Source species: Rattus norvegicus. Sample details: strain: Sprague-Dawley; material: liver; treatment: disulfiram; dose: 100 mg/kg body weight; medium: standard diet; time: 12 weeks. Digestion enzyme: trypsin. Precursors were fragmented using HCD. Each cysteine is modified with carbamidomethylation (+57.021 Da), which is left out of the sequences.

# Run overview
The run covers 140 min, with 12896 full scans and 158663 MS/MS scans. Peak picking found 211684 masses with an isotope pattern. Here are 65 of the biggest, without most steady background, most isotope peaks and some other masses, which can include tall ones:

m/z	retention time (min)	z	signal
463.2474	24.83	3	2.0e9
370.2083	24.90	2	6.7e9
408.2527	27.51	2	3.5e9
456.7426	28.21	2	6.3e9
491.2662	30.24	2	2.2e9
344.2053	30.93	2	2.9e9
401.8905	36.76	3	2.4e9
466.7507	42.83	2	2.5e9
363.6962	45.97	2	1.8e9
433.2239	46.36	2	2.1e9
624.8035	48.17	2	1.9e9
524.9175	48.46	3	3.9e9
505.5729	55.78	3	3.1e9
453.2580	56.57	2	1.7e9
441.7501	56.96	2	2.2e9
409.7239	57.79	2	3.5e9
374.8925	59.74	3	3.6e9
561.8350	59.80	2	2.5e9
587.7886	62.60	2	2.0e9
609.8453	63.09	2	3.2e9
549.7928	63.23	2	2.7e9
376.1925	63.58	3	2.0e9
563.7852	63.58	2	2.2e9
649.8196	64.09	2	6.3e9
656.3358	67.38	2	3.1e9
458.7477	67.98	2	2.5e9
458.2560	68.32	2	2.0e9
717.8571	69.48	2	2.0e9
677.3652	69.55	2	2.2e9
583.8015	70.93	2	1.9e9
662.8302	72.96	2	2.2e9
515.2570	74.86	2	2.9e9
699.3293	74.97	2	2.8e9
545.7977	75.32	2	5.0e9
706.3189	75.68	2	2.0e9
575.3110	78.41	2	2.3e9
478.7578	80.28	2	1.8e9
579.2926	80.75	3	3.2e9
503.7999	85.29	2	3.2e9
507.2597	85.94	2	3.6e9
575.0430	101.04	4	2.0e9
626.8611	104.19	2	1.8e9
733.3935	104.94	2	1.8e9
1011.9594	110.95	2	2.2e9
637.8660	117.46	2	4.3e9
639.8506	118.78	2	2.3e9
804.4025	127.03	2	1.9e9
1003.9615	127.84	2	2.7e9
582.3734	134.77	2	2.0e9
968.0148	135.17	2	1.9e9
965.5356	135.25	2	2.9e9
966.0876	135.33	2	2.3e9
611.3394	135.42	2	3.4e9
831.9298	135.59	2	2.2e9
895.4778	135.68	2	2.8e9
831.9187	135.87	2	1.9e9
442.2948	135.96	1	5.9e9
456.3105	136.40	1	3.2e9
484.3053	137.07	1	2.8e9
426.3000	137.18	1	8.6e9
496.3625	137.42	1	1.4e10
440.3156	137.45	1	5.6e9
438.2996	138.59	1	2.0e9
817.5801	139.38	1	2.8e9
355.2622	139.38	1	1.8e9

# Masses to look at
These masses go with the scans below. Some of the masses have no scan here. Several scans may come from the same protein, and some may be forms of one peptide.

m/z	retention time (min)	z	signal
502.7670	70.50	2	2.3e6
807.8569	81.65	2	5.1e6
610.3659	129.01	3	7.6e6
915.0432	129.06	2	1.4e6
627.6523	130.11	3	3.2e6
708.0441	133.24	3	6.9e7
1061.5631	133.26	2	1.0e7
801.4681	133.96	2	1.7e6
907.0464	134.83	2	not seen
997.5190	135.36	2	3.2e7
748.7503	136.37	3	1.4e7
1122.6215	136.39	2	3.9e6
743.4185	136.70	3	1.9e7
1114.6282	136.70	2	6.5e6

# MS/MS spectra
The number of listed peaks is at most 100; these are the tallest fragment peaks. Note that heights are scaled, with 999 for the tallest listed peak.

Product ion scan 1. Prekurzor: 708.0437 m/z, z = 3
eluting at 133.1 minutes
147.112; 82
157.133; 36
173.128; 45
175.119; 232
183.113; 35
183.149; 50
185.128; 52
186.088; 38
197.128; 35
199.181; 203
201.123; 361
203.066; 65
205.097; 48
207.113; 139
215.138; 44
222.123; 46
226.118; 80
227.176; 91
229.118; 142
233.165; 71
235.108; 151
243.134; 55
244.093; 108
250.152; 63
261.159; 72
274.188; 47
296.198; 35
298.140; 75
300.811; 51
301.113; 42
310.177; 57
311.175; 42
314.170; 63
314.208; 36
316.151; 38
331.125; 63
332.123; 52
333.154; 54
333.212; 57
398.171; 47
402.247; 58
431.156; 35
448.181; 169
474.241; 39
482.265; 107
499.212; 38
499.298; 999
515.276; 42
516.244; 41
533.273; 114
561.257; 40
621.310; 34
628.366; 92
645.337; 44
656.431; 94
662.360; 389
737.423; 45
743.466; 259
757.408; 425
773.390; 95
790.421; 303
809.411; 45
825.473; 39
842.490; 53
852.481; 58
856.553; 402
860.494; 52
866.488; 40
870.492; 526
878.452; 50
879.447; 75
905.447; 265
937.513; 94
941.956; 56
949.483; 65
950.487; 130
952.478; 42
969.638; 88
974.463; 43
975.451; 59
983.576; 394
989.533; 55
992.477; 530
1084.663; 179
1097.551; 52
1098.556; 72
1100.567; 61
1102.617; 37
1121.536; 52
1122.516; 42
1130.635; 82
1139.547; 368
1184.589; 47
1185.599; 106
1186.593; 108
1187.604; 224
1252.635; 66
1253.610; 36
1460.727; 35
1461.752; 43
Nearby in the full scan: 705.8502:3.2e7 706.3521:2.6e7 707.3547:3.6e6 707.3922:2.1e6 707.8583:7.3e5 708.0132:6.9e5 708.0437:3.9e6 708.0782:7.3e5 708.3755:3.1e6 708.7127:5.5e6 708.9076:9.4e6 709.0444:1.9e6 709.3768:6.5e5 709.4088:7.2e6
Peak labels: 175.119 y1 +R | 274.188 y2 +V | 402.247 y3 +Q | 499.298 y4 +P | 250.152 y4++ | 662.360 y5 +Y | 790.421 y6 +Q | 905.447 y7 +D | 992.477 y8 +S | 1139.547 y9 +F | 1252.635 y10 +L | 515.276 b5 | 628.366 b6 +L | 757.408 b7 +E | 870.492 b8 +I | 983.576 b9 +L | 1130.635 b10 +F | 645.337 y5-NH3 | 773.390 y6-NH3 | 974.463 y8-H2O | 975.451 y8-NH3 | 1121.536 y9-H2O | 1122.516 y9-NH3 | 298.140 b3-NH3 | 852.481 b8-H2O | 173.128 LS-CO internal | 183.113 LS-H2O internal | 199.181 IL-CO internal | 201.123 LS internal | 203.066 SD internal | 207.113 FS-CO internal | 215.138 LE-CO internal | 226.118 PQ internal | 227.176 IL internal | 233.165 LF-CO internal | 235.108 FS internal | 243.134 LE internal | 244.093 DQ internal | 261.159 LF internal | 296.198 LSL-H2O internal | 314.208 LSL internal | 331.125 SDQ internal
Hits:
- KEGLSLEILFSDQYPQVR [0.99]
Protein: Lysoplasmalogenase TMEM86B (Tmem86b, A0ABK0LUH4)

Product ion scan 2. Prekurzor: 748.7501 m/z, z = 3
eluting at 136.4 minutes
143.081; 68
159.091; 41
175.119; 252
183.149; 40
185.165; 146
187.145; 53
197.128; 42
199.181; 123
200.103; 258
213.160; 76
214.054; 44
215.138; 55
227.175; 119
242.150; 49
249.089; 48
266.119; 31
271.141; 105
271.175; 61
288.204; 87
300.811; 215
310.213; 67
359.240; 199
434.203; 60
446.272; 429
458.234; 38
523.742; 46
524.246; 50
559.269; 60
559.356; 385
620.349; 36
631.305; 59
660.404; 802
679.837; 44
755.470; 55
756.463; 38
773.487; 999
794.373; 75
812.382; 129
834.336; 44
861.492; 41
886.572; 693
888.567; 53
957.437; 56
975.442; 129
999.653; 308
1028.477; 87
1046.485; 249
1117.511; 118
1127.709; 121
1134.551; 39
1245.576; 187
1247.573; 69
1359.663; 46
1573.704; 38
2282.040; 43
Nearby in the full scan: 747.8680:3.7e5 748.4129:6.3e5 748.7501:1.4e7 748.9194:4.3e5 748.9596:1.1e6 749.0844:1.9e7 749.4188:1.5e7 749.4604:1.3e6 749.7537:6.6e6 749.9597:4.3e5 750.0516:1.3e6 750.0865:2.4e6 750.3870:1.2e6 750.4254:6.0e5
Peak labels: 175.119 y1 +R | 288.204 y2 +L | 359.240 y3 +A | 446.272 y4 +S | 559.356 y5 +L | 660.404 y6 +T | 773.487 y7 +L | 886.572 y8 +L | 999.653 y9 +L | 1127.709 y10 +Q | 213.160 b2 +LV | 812.382 b7 | 975.442 b8 +Y | 1046.485 b9 +A | 1117.511 b10 +A | 1245.576 b11 +Q | 271.175 y2-NH3 | 755.470 y7-H2O | 756.463 y7-NH3 | 631.305 b6-H2O | 794.373 b7-H2O | 957.437 b8-H2O | 1028.477 b9-H2O | 185.165 a2 | 143.081 AA internal | 187.145 LT-CO internal | 197.128 LT-H2O internal | 199.181 LL-CO internal | 200.103 AQ internal | 215.138 LT internal | 227.175 LL internal | 242.150 QL internal | 249.089 TM[Oxidation] internal | 271.141 AAQ internal | 434.203 YAAQ internal
Hits:
- LVTM[Oxidation]STYYAAQLLLTLSALR [0.99]
Protein: Lysoplasmalogenase TMEM86B (Tmem86b, A0ABK0LUH4)

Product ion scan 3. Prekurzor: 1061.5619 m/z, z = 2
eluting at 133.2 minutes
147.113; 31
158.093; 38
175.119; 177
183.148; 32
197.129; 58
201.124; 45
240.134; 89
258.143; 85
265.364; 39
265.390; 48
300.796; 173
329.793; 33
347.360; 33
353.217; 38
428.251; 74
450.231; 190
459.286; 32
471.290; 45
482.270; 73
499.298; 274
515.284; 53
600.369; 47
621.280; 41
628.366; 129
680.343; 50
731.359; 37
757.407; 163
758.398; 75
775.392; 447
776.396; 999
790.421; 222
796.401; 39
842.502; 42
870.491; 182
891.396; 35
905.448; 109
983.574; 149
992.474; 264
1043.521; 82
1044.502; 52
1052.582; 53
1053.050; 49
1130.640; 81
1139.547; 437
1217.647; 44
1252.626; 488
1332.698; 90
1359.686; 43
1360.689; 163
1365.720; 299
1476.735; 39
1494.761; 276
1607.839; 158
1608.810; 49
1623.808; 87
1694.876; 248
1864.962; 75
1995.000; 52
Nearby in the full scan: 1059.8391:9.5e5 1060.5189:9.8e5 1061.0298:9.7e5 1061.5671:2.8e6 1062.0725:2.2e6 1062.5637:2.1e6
The same neutral mass as scan 1, in a different charge state and at about the same time. Shared peaks include scan 1's b10, y1, y4, y6, y7, y8, y9 and y10.
Peak labels: 175.119 y1 +R | 499.298 y4 +PQV | 790.421 y6 +QY | 905.448 y7 +D | 992.474 y8 +S | 1139.547 y9 +F | 1252.626 y10 +L | 1365.720 y11 +I | 1494.761 y12 +E | 1607.839 y13 +L | 1694.876 y14 +S | 1864.962 y16 +GL | 258.143 b2 +KE | 428.251 b4 +GL | 515.284 b5 +S | 628.366 b6 +L | 757.407 b7 +E | 870.491 b8 +I | 983.574 b9 +L | 1130.640 b10 +F | 1332.698 b12 +SD | 1623.808 b14 +QY | 158.093 y1-NH3 | 482.270 y4-NH3 | 1476.735 y12-H2O | 240.134 b2-H2O | 600.369 a6 | 842.502 a8 | 1053.050 precursor-NH3++ | 201.124 LS internal
Hits:
- KEGLSLEILFSDQYPQVR [0.99]
Protein: Lysoplasmalogenase TMEM86B (Tmem86b, A0ABK0LUH4)

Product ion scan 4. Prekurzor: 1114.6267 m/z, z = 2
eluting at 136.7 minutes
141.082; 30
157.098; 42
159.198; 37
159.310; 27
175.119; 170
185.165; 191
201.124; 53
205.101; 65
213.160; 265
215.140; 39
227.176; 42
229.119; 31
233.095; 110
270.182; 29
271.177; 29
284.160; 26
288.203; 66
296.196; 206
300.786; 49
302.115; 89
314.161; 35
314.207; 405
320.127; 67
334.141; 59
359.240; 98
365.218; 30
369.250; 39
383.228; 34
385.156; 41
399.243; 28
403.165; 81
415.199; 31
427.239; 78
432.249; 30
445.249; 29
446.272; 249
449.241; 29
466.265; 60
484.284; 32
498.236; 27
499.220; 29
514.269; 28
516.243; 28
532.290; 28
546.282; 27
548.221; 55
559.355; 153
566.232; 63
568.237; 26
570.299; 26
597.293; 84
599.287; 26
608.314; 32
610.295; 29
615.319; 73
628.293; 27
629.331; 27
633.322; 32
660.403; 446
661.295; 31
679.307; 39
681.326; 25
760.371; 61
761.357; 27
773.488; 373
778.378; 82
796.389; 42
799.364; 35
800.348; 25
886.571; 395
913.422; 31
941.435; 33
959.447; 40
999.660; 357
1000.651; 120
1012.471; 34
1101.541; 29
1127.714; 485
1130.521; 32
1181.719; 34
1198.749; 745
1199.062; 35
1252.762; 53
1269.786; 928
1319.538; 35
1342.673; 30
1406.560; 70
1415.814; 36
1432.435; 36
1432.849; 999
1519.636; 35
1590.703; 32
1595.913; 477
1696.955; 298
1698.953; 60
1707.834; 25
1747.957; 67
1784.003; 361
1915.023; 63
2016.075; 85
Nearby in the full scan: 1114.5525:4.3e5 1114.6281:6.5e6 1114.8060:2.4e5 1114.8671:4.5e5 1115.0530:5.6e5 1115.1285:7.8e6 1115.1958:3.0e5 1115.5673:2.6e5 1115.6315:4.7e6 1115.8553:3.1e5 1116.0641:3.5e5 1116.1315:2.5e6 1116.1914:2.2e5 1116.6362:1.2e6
Compared with scan 2, the neutral mass is about 15.99 Da lighter. Shared peaks include scan 2's y3, y4, y5, y6, y7, y8, y9 and y10. Moved by the same mass: scan 2's b7 to 796.389, b8 to 959.447.
Peak labels: 175.119 y1 +R | 288.203 y2 +L | 359.240 y3 +A | 446.272 y4 +S | 559.355 y5 +L | 660.403 y6 +T | 773.488 y7 +L | 886.571 y8 +L | 999.660 y9 +L | 1127.714 y10 +Q | 1198.749 y11 +A | 1269.786 y12 +A | 1432.849 y13 +Y | 1595.913 y14 +Y | 1696.955 y15 +T | 1784.003 y16 +S | 1915.023 y17 +M | 2016.075 y18 +T | 213.160 b2 +LV | 314.207 b3 +T | 445.249 b4 +M | 633.322 b6 +ST | 796.389 b7 +Y | 959.447 b8 +Y | 1342.673 b12 | 271.177 y2-NH3 | 1181.719 y11-NH3 | 1252.762 y12-NH3 | 1415.814 y13-NH3 | 296.196 b3-H2O | 427.239 b4-H2O | 514.269 b5-H2O | 615.319 b6-H2O | 778.378 b7-H2O | 941.435 b8-H2O | 1012.471 b9-H2O | 185.165 a2 | 201.124 VT internal | 205.101 TM-CO internal | 215.140 LT internal | 227.176 LL internal | 233.095 TM internal | 302.115 TMS-H2O internal | 320.127 TMS internal | 499.220 TYYA internal
Hits:
- LVTMSTYYAAQLLLTLSALR [0.99]
Protein: Lysoplasmalogenase TMEM86B (Tmem86b, A0ABK0LUH4)

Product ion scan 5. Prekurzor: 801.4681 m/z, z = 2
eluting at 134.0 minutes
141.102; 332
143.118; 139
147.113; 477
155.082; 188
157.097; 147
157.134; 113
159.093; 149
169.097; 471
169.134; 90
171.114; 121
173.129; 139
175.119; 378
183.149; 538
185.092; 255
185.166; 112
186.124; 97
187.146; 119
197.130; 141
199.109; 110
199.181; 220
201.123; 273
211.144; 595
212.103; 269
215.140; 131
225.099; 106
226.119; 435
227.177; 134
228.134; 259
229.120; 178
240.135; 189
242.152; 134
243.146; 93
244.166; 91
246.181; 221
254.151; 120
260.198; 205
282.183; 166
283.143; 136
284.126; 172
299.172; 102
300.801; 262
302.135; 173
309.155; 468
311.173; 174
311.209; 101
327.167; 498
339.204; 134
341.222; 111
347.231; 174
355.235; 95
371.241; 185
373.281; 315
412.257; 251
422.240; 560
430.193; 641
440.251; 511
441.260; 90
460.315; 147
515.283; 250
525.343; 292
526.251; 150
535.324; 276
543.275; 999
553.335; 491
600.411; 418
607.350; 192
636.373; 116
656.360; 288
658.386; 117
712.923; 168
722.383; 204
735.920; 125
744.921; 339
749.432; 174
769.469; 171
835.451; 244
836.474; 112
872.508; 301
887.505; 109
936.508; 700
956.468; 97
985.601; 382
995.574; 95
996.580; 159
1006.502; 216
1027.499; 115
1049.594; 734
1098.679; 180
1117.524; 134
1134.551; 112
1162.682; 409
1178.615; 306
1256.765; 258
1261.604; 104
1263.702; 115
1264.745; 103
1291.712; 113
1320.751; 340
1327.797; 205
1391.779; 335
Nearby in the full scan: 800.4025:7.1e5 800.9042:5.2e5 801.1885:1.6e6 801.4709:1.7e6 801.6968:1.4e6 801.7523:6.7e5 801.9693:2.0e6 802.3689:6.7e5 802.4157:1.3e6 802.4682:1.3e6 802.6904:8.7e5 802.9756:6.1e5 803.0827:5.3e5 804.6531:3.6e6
Peak labels: 147.113 y1 +K | 246.181 y2 +V | 347.231 y3 +T | 460.315 y4 +L | 607.350 y5 +M[Oxidation] | 722.383 y6 +D | 835.451 y7 +L | 936.508 y8 +T | 1049.594 y9 +L | 1162.682 y10 +I | 1263.702 y11 +T | 1320.751 y12 +G | 1391.779 y13 +A | 744.921 y14++ +P | 211.144 b2 +IP | 282.183 b3 +A | 339.204 b4 +G | 440.251 b5 +T | 553.335 b6 +I | 995.574 b10 | 872.508 y8-CH4SO | 1098.679 y10-CH4SO | 712.923 y14-CH4SO++ | 735.920 y14-H2O++ | 422.240 b5-H2O | 535.324 b6-H2O | 183.149 a2 | 311.209 a4 | 412.257 a5 | 525.343 a6 | 769.469 precursor-CH4SO++ | 226.119 PAG internal | 327.167 PAGT internal
Hits:
- IPAGTILTLDM[Oxidation]LTVK [0.90]
Protein: N-acetylneuraminate-9-phosphate synthase (Nans, A0A8I6GKW3)

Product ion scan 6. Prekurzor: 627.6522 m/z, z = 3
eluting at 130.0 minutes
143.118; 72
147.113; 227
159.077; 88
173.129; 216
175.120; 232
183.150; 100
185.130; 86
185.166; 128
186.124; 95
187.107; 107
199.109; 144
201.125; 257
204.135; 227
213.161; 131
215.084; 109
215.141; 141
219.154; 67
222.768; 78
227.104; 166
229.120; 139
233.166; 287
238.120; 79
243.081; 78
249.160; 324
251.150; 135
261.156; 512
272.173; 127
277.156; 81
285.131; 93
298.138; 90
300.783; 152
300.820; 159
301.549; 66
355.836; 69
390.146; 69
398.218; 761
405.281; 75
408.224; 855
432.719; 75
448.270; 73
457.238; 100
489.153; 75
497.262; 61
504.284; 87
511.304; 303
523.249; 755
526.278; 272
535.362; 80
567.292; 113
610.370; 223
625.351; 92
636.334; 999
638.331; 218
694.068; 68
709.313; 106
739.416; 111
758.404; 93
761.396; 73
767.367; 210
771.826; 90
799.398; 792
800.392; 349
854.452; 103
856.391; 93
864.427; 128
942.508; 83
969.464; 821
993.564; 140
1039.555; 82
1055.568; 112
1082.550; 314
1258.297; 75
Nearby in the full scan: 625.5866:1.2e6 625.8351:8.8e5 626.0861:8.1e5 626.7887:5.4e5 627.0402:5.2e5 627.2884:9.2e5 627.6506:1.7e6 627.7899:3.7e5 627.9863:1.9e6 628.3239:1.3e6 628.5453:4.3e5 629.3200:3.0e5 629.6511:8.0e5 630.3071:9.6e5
Peak labels: 147.113 y1 +K | 204.135 y2 +G | 408.224 y4 +FG | 523.249 y5 +D | 636.334 y6 +I | 799.398 y7 +Y | 261.156 b2 +IF | 398.218 b3 +H | 511.304 b4 +I | 610.370 b5 +V | 739.416 b6 +E | 854.452 b7 +D | 969.464 b8 +D | 1082.550 b9 +L | 186.124 y2-H2O | 187.107 y2-NH3 | 233.166 a2 | 185.166 IV-CO internal | 201.125 VE-CO internal | 213.161 IV internal | 229.120 VE internal | 249.160 LY-CO internal | 251.150 HI internal | 277.156 LY internal
Hits:
- IFHIVEDDLYIDFGGK [0.99]
Protein: LRRGT00031 (Mrps28, Q6TXG8)

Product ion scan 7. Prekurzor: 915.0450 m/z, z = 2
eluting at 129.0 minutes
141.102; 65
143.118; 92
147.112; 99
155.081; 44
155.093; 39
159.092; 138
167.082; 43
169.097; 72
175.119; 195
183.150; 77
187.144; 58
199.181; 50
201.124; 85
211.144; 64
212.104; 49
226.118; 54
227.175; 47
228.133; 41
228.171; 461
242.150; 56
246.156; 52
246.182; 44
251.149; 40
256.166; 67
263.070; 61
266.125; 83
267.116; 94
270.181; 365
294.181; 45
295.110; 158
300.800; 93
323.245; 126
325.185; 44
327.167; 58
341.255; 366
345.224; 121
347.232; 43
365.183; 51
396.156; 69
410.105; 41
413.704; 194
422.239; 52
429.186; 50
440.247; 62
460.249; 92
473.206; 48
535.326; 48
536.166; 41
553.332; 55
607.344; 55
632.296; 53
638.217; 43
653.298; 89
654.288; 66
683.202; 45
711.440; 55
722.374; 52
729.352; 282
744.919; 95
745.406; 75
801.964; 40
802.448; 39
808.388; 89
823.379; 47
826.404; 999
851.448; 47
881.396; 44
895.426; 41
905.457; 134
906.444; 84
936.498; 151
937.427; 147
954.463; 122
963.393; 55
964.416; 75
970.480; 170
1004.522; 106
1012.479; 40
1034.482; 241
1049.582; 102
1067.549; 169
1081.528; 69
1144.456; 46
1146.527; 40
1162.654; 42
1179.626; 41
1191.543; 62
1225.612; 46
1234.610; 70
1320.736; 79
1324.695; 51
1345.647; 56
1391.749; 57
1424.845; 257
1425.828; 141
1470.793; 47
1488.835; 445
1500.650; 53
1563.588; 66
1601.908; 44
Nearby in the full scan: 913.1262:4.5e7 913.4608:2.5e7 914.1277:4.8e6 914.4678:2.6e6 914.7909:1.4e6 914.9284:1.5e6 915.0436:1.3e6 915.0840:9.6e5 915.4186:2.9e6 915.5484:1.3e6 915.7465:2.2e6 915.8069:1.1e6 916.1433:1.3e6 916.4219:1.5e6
Against scan 5, the neutral mass is about 227.15 Da heavier. The peaks in common include that scan's y2, y3, y5, y6, y8, y9, y12 and y14++.
Peak labels: 147.112 y1 +K | 246.182 y2 +V | 347.232 y3 +T | 607.344 y5 +M[Oxidation]L | 722.374 y6 +D | 936.498 y8 +TL | 1049.582 y9 +L | 1162.654 y10 +I | 1320.736 y12 +GT | 1488.835 y14 +PA | 744.919 y14++ | 1601.908 y15 +I | 228.171 b2 +VK | 341.255 b3 +I | 460.249 y8-NH3++ | 211.144 b2-NH3 | 323.245 b3-H2O | 226.118 PAG internal | 327.167 PAGT internal | 440.247 PAGTI internal | 553.332 PAGTIL internal
Hits:
- VKIPAGTILTLDM[Oxidation]LTVK [0.99]
Protein: N-acetylneuraminate-9-phosphate synthase (Nans, A0A8I6GKW3)

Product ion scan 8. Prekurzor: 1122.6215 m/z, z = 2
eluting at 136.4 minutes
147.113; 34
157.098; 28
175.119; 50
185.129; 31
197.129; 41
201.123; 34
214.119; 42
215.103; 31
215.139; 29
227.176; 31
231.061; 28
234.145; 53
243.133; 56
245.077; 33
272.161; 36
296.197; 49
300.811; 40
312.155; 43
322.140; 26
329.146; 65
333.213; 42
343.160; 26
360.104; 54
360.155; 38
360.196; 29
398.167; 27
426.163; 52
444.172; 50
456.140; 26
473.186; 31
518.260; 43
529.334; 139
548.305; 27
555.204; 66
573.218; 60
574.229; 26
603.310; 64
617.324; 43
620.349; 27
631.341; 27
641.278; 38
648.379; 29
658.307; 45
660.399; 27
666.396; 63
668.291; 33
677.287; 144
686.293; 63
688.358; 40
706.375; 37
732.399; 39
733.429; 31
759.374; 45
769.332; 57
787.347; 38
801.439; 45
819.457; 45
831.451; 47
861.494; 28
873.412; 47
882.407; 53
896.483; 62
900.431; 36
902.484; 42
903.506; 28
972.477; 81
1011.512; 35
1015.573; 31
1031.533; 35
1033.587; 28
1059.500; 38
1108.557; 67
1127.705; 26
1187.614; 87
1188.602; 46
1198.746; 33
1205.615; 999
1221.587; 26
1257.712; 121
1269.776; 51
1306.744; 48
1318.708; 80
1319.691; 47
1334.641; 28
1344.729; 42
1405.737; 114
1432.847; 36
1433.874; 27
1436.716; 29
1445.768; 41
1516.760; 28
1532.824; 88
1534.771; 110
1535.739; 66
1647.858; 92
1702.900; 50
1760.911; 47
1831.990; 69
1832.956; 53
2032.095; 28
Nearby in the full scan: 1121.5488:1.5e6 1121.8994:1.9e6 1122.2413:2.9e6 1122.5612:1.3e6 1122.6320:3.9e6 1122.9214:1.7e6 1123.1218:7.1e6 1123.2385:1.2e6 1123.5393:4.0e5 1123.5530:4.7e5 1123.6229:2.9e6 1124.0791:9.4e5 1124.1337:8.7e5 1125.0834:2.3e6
Same neutral mass as scan 2, at another charge and at about the same time. The peaks in common include that scan's y1, y6 and y10.
Peak labels: 175.119 y1 +R | 660.399 y6 | 1127.705 y10 | 1198.746 y11 +A | 1269.776 y12 +A | 1432.847 y13 +Y | 2032.095 y18 | 296.197 b3-H2O
Hits:
- LVTM[Oxidation]STYYAAQLLLTLSALR [0.90]
Protein: Lysoplasmalogenase TMEM86B (Tmem86b, A0ABK0LUH4)

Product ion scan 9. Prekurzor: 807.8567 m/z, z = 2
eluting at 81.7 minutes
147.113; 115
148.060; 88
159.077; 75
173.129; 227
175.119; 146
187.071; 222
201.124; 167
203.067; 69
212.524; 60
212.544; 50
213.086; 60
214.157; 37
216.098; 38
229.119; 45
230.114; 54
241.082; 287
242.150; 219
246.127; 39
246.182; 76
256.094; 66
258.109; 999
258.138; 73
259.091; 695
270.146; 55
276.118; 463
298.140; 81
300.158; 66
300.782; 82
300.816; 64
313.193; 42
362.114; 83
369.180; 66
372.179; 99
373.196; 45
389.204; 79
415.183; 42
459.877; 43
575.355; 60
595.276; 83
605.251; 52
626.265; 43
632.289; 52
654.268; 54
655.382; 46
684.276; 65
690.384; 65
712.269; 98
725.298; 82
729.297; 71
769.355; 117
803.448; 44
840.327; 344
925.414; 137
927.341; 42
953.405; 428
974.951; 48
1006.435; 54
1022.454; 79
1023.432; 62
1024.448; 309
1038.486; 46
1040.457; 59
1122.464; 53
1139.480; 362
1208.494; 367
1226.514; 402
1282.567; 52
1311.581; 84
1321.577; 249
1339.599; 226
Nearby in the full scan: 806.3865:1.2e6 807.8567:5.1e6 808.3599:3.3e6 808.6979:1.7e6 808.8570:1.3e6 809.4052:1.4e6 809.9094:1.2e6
Peak labels: 148.060 y1 +E | 276.118 y2 +Q | 389.204 y3 +L | 187.071 b2 +GE | 300.158 b3 +L | 415.183 b4 +D | 712.269 b6 +CH | 840.327 b7 +Q | 953.405 b8 +L | 1024.448 b9 +A | 1139.480 b10 +D | 1226.514 b11 +S | 1339.599 b12 +L | 258.109 y2-H2O | 259.091 y2-NH3 | 372.179 y3-NH3 | 1006.435 b9-H2O | 1122.464 b10-NH3 | 1208.494 b11-H2O | 605.251 b11-NH3++ | 1321.577 b12-H2O | 159.077 a2 | 684.276 a6 | 925.414 a8 | 173.129 SL-CO internal | 201.124 SL internal | 203.067 DS internal | 214.157 QL-CO internal | 229.119 LD internal | 242.150 QL internal
Hits:
- GELDCHQLADSLQE [0.99]
Protein: Insulin-like growth factor-binding protein 4 (Igfbp4, P21744)

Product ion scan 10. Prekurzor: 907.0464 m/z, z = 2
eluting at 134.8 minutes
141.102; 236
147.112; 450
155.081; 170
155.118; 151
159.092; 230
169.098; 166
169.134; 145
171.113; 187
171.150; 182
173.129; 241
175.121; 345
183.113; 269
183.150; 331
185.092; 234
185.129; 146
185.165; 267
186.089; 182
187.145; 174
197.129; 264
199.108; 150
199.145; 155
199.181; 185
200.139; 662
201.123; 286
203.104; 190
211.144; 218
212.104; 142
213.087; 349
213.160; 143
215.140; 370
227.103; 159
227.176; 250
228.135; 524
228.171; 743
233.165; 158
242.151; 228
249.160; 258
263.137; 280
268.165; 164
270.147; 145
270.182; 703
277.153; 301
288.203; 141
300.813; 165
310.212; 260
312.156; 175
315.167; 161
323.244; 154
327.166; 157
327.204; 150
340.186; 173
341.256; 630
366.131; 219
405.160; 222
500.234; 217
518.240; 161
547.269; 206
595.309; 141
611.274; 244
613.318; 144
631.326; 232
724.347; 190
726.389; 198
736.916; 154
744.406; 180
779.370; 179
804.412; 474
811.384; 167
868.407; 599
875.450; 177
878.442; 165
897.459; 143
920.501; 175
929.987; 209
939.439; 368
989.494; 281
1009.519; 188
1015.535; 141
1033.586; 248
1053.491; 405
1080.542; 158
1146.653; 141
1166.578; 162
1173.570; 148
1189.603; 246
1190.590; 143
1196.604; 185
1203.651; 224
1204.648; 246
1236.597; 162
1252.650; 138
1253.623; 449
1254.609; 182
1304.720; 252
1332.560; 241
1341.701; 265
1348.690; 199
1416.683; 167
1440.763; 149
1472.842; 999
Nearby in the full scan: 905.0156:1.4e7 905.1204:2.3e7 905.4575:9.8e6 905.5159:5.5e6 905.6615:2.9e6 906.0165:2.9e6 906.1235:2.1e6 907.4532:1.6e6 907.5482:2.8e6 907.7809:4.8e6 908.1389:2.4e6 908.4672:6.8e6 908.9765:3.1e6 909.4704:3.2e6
Against scan 7, the neutral mass is about 16.00 Da lighter. Shared peaks include that scan's b2, b3 and y1. Moved by the same mass, divided by the ion's charge: that scan's y8 to 920.501, y9 to 1033.586, y14 to 1472.842, y14++ to 736.916.
Peak labels: 147.112 y1 +K | 920.501 y8 | 1033.586 y9 +L | 1472.842 y14 | 736.916 y14++ | 228.171 b2 +VK | 341.256 b3 +I | 211.144 b2-NH3 | 323.244 b3-H2O
Hits:
- VKIPAGTILTLDMLTVK [0.90]
Protein: N-acetylneuraminate-9-phosphate synthase (Nans, A0A8I6GKW3)

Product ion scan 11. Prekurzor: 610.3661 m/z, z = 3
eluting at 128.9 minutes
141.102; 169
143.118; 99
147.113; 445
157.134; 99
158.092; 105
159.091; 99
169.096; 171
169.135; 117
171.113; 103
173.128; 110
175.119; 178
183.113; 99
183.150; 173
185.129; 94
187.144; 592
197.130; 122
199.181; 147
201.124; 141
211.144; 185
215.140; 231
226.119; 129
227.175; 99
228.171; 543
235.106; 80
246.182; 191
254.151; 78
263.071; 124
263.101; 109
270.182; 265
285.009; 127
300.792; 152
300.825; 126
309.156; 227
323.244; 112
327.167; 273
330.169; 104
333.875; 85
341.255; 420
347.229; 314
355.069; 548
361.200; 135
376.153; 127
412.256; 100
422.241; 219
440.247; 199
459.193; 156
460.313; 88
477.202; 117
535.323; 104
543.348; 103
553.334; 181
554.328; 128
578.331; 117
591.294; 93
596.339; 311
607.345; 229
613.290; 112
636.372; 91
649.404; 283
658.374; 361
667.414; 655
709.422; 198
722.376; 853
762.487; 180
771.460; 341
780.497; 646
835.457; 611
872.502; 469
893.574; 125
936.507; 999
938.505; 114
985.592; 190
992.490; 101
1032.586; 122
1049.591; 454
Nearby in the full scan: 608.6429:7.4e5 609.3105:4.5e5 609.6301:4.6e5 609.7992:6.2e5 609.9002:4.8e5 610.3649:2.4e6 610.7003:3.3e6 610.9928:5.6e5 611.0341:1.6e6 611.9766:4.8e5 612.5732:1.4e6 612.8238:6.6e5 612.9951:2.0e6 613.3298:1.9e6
The same neutral mass as scan 7, at another charge and at about the same time. Shared peaks include that scan's b3, y1, y2, y3, y5, y6, y8 and y9.
Peak labels: 147.113 y1 +K | 246.182 y2 +V | 347.229 y3 +T | 460.313 y4 +L | 607.345 y5 +M[Oxidation] | 722.376 y6 +D | 835.457 y7 +L | 936.507 y8 +T | 1049.591 y9 +L | 228.171 b2 +VK | 341.255 b3 +I | 667.414 b7 | 780.497 b8 +I | 893.574 b9 +L | 543.348 y5-CH4SO | 658.374 y6-CH4SO | 771.460 y7-CH4SO | 872.502 y8-CH4SO | 985.592 y9-CH4SO | 211.144 b2-NH3 | 323.244 b3-H2O | 649.404 b7-H2O | 762.487 b8-H2O | 141.102 PA-CO internal | 169.096 PA internal | 173.128 TV-CO internal | 183.113 TV-H2O internal | 187.144 TI-CO internal | 197.130 TI-H2O internal | 199.181 IL-CO internal | 201.124 TV internal | 215.140 TI internal | 226.119 PAG internal | 227.175 IL internal | 263.071 DM[Oxidation] internal | 327.167 PAGT internal | 376.153 LDM[Oxidation] internal | 440.247 PAGTI internal | 477.202 TLDM[Oxidation] internal | 553.334 PAGTIL internal
Hits:
- VKIPAGTILTLDM[Oxidation]LTVK [0.99]
Protein: N-acetylneuraminate-9-phosphate synthase (Nans, A0A8I6GKW3)

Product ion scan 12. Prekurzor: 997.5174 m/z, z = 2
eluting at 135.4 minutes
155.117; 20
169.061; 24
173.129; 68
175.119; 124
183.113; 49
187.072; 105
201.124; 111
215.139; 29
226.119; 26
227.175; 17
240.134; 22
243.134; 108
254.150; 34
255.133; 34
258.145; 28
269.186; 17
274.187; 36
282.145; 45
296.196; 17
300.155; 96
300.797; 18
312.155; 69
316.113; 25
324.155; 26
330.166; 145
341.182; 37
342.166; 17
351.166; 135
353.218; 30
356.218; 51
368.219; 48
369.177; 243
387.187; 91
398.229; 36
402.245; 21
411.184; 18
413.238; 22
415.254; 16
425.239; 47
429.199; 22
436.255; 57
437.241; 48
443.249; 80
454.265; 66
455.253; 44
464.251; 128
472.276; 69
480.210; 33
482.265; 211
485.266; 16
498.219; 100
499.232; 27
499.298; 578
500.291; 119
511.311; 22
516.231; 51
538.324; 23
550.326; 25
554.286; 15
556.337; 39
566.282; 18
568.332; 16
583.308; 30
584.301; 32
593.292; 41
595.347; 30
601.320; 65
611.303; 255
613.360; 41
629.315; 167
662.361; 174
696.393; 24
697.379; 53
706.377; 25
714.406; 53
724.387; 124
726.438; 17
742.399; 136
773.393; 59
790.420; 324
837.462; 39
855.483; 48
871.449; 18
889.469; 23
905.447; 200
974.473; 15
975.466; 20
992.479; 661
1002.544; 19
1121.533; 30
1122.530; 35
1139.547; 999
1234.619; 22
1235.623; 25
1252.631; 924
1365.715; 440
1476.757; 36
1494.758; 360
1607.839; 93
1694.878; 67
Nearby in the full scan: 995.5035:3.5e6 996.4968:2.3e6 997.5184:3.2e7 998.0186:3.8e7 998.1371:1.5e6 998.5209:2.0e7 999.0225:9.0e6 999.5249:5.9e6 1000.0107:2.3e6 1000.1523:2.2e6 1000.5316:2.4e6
Compared with scan 3, this peptide measures about 128.09 Da lighter. Shared peaks include scan 3's y7, y8, y9, y10, y11, y12, y13 and y14. Moved by the same mass: scan 3's b4 to 300.155 (b3 here), b5 to 387.187 (b4 here), b7 to 629.315 (b6 here), b8 to 742.399 (b7 here), b9 to 855.483 (b8 here).
Peak labels: 175.119 y1 +R | 274.187 y2 +V | 402.245 y3 +Q | 499.298 y4 +P | 662.361 y5 +Y | 790.420 y6 +Q | 905.447 y7 +D | 992.479 y8 +S | 1139.547 y9 +F | 1252.631 y10 +L | 1365.715 y11 +I | 1494.758 y12 +E | 1607.839 y13 +L | 1694.878 y14 +S | 187.072 b2 +EG | 300.155 b3 +L | 387.187 b4 +S | 629.315 b6 +LE | 742.399 b7 +I | 855.483 b8 +L | 1002.544 b9 +F | 773.393 y6-NH3 | 974.473 y8-H2O | 1121.533 y9-H2O | 1122.530 y9-NH3 | 1234.619 y10-H2O | 1476.757 y12-H2O | 169.061 b2-H2O | 282.145 b3-H2O | 369.177 b4-H2O | 482.265 b5-H2O | 611.303 b6-H2O | 724.387 b7-H2O | 601.320 a6 | 714.406 a7 | 173.129 LS-CO internal | 183.113 LS-H2O internal | 201.124 LS internal | 215.139 LE-CO internal | 226.119 PQ internal | 227.175 IL internal | 240.134 GLS-H2O internal | 243.134 LE internal | 258.145 GLS internal | 312.155 SLE-H2O internal | 330.166 SLE internal | 356.218 LEI internal | 443.249 LSLE internal | 1235.623 y10-H2O iso1
Hits:
- EGLSLEILFSDQYPQVR [0.99]
Protein: Lysoplasmalogenase TMEM86B (Tmem86b, A0ABK0LUH4)

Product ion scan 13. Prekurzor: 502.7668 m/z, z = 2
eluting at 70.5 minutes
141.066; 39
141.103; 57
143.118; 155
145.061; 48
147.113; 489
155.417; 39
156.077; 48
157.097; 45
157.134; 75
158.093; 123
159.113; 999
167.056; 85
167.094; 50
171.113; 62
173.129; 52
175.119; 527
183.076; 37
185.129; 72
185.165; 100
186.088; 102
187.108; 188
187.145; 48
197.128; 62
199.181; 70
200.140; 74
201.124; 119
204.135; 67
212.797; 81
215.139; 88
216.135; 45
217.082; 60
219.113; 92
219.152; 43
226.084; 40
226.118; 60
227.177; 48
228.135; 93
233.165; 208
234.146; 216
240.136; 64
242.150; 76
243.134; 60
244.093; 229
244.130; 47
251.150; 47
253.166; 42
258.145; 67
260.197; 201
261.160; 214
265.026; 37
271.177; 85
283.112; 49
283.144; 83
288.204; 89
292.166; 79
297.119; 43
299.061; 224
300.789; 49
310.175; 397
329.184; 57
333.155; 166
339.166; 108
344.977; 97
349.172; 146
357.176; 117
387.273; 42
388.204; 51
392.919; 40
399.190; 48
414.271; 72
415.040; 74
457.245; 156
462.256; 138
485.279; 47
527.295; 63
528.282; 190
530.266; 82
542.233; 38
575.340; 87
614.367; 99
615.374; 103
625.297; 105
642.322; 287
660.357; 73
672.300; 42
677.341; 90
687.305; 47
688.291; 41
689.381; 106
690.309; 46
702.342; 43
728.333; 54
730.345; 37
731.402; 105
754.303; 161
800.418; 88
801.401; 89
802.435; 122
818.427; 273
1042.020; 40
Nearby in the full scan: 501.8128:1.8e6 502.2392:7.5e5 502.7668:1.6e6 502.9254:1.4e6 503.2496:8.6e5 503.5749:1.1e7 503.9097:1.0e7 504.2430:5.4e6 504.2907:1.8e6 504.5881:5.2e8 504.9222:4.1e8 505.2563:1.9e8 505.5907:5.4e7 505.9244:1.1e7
Peak labels: 147.113 y1 +K | 234.146 y2 +S | 349.172 y3 +D | 462.256 y4 +L | 575.340 y5 +L | 689.381 y6 +N | 818.427 y7 +E | 187.108 b2 +SV | 216.135 y2-H2O | 800.418 y7-H2O | 801.401 y7-NH3 | 159.113 a2 | 339.166 ENL-H2O internal | 357.176 ENL internal
Hits:
- SVENLLDSK [0.99]
Protein: Ubiquitin carboxyl-terminal hydrolase 8 (Usp8, D3ZN39)
Further peaks fit a co-eluting peptide: M[Oxidation]YKEEGLNAFYK (3+, m/z 503.58): 310.175 y2 | 457.245 y3 | 528.282 y4 | 642.322 y5 | 754.303 b6

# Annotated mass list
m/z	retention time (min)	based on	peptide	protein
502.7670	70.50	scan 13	SVENLLDSK	Usp8
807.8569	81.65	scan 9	GELDCHQLADSLQE	Igfbp4
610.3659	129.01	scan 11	VKIPAGTILTLDM[Oxidation]LTVK	Nans
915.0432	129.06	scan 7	VKIPAGTILTLDM[Oxidation]LTVK	Nans
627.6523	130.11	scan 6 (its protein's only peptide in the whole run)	IFHIVEDDLYIDFGGK	Mrps28 (rests on one peptide)
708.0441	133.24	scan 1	KEGLSLEILFSDQYPQVR	Tmem86b
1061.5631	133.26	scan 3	KEGLSLEILFSDQYPQVR	Tmem86b
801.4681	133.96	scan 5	IPAGTILTLDM[Oxidation]LTVK	Nans
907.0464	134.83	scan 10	VKIPAGTILTLDMLTVK	Nans
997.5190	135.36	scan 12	EGLSLEILFSDQYPQVR	Tmem86b
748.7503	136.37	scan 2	LVTM[Oxidation]STYYAAQLLLTLSALR	Tmem86b
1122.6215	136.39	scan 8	LVTM[Oxidation]STYYAAQLLLTLSALR	Tmem86b
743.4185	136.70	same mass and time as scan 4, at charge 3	LVTMSTYYAAQLLLTLSALR	Tmem86b
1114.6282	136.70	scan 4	LVTMSTYYAAQLLLTLSALR	Tmem86b

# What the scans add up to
- Scans 1, 2, 3, 4, 8 and 12: 3 peptides of Lysoplasmalogenase TMEM86B (Tmem86b, A0ABK0LUH4). These scans cover residues 5-22 and 200-219 of its 226 residues.
- Scans 5, 7, 10 and 11: 2 peptides of N-acetylneuraminate-9-phosphate synthase (Nans, A0A8I6GKW3). These scans cover residues 299-315 of its 363 residues.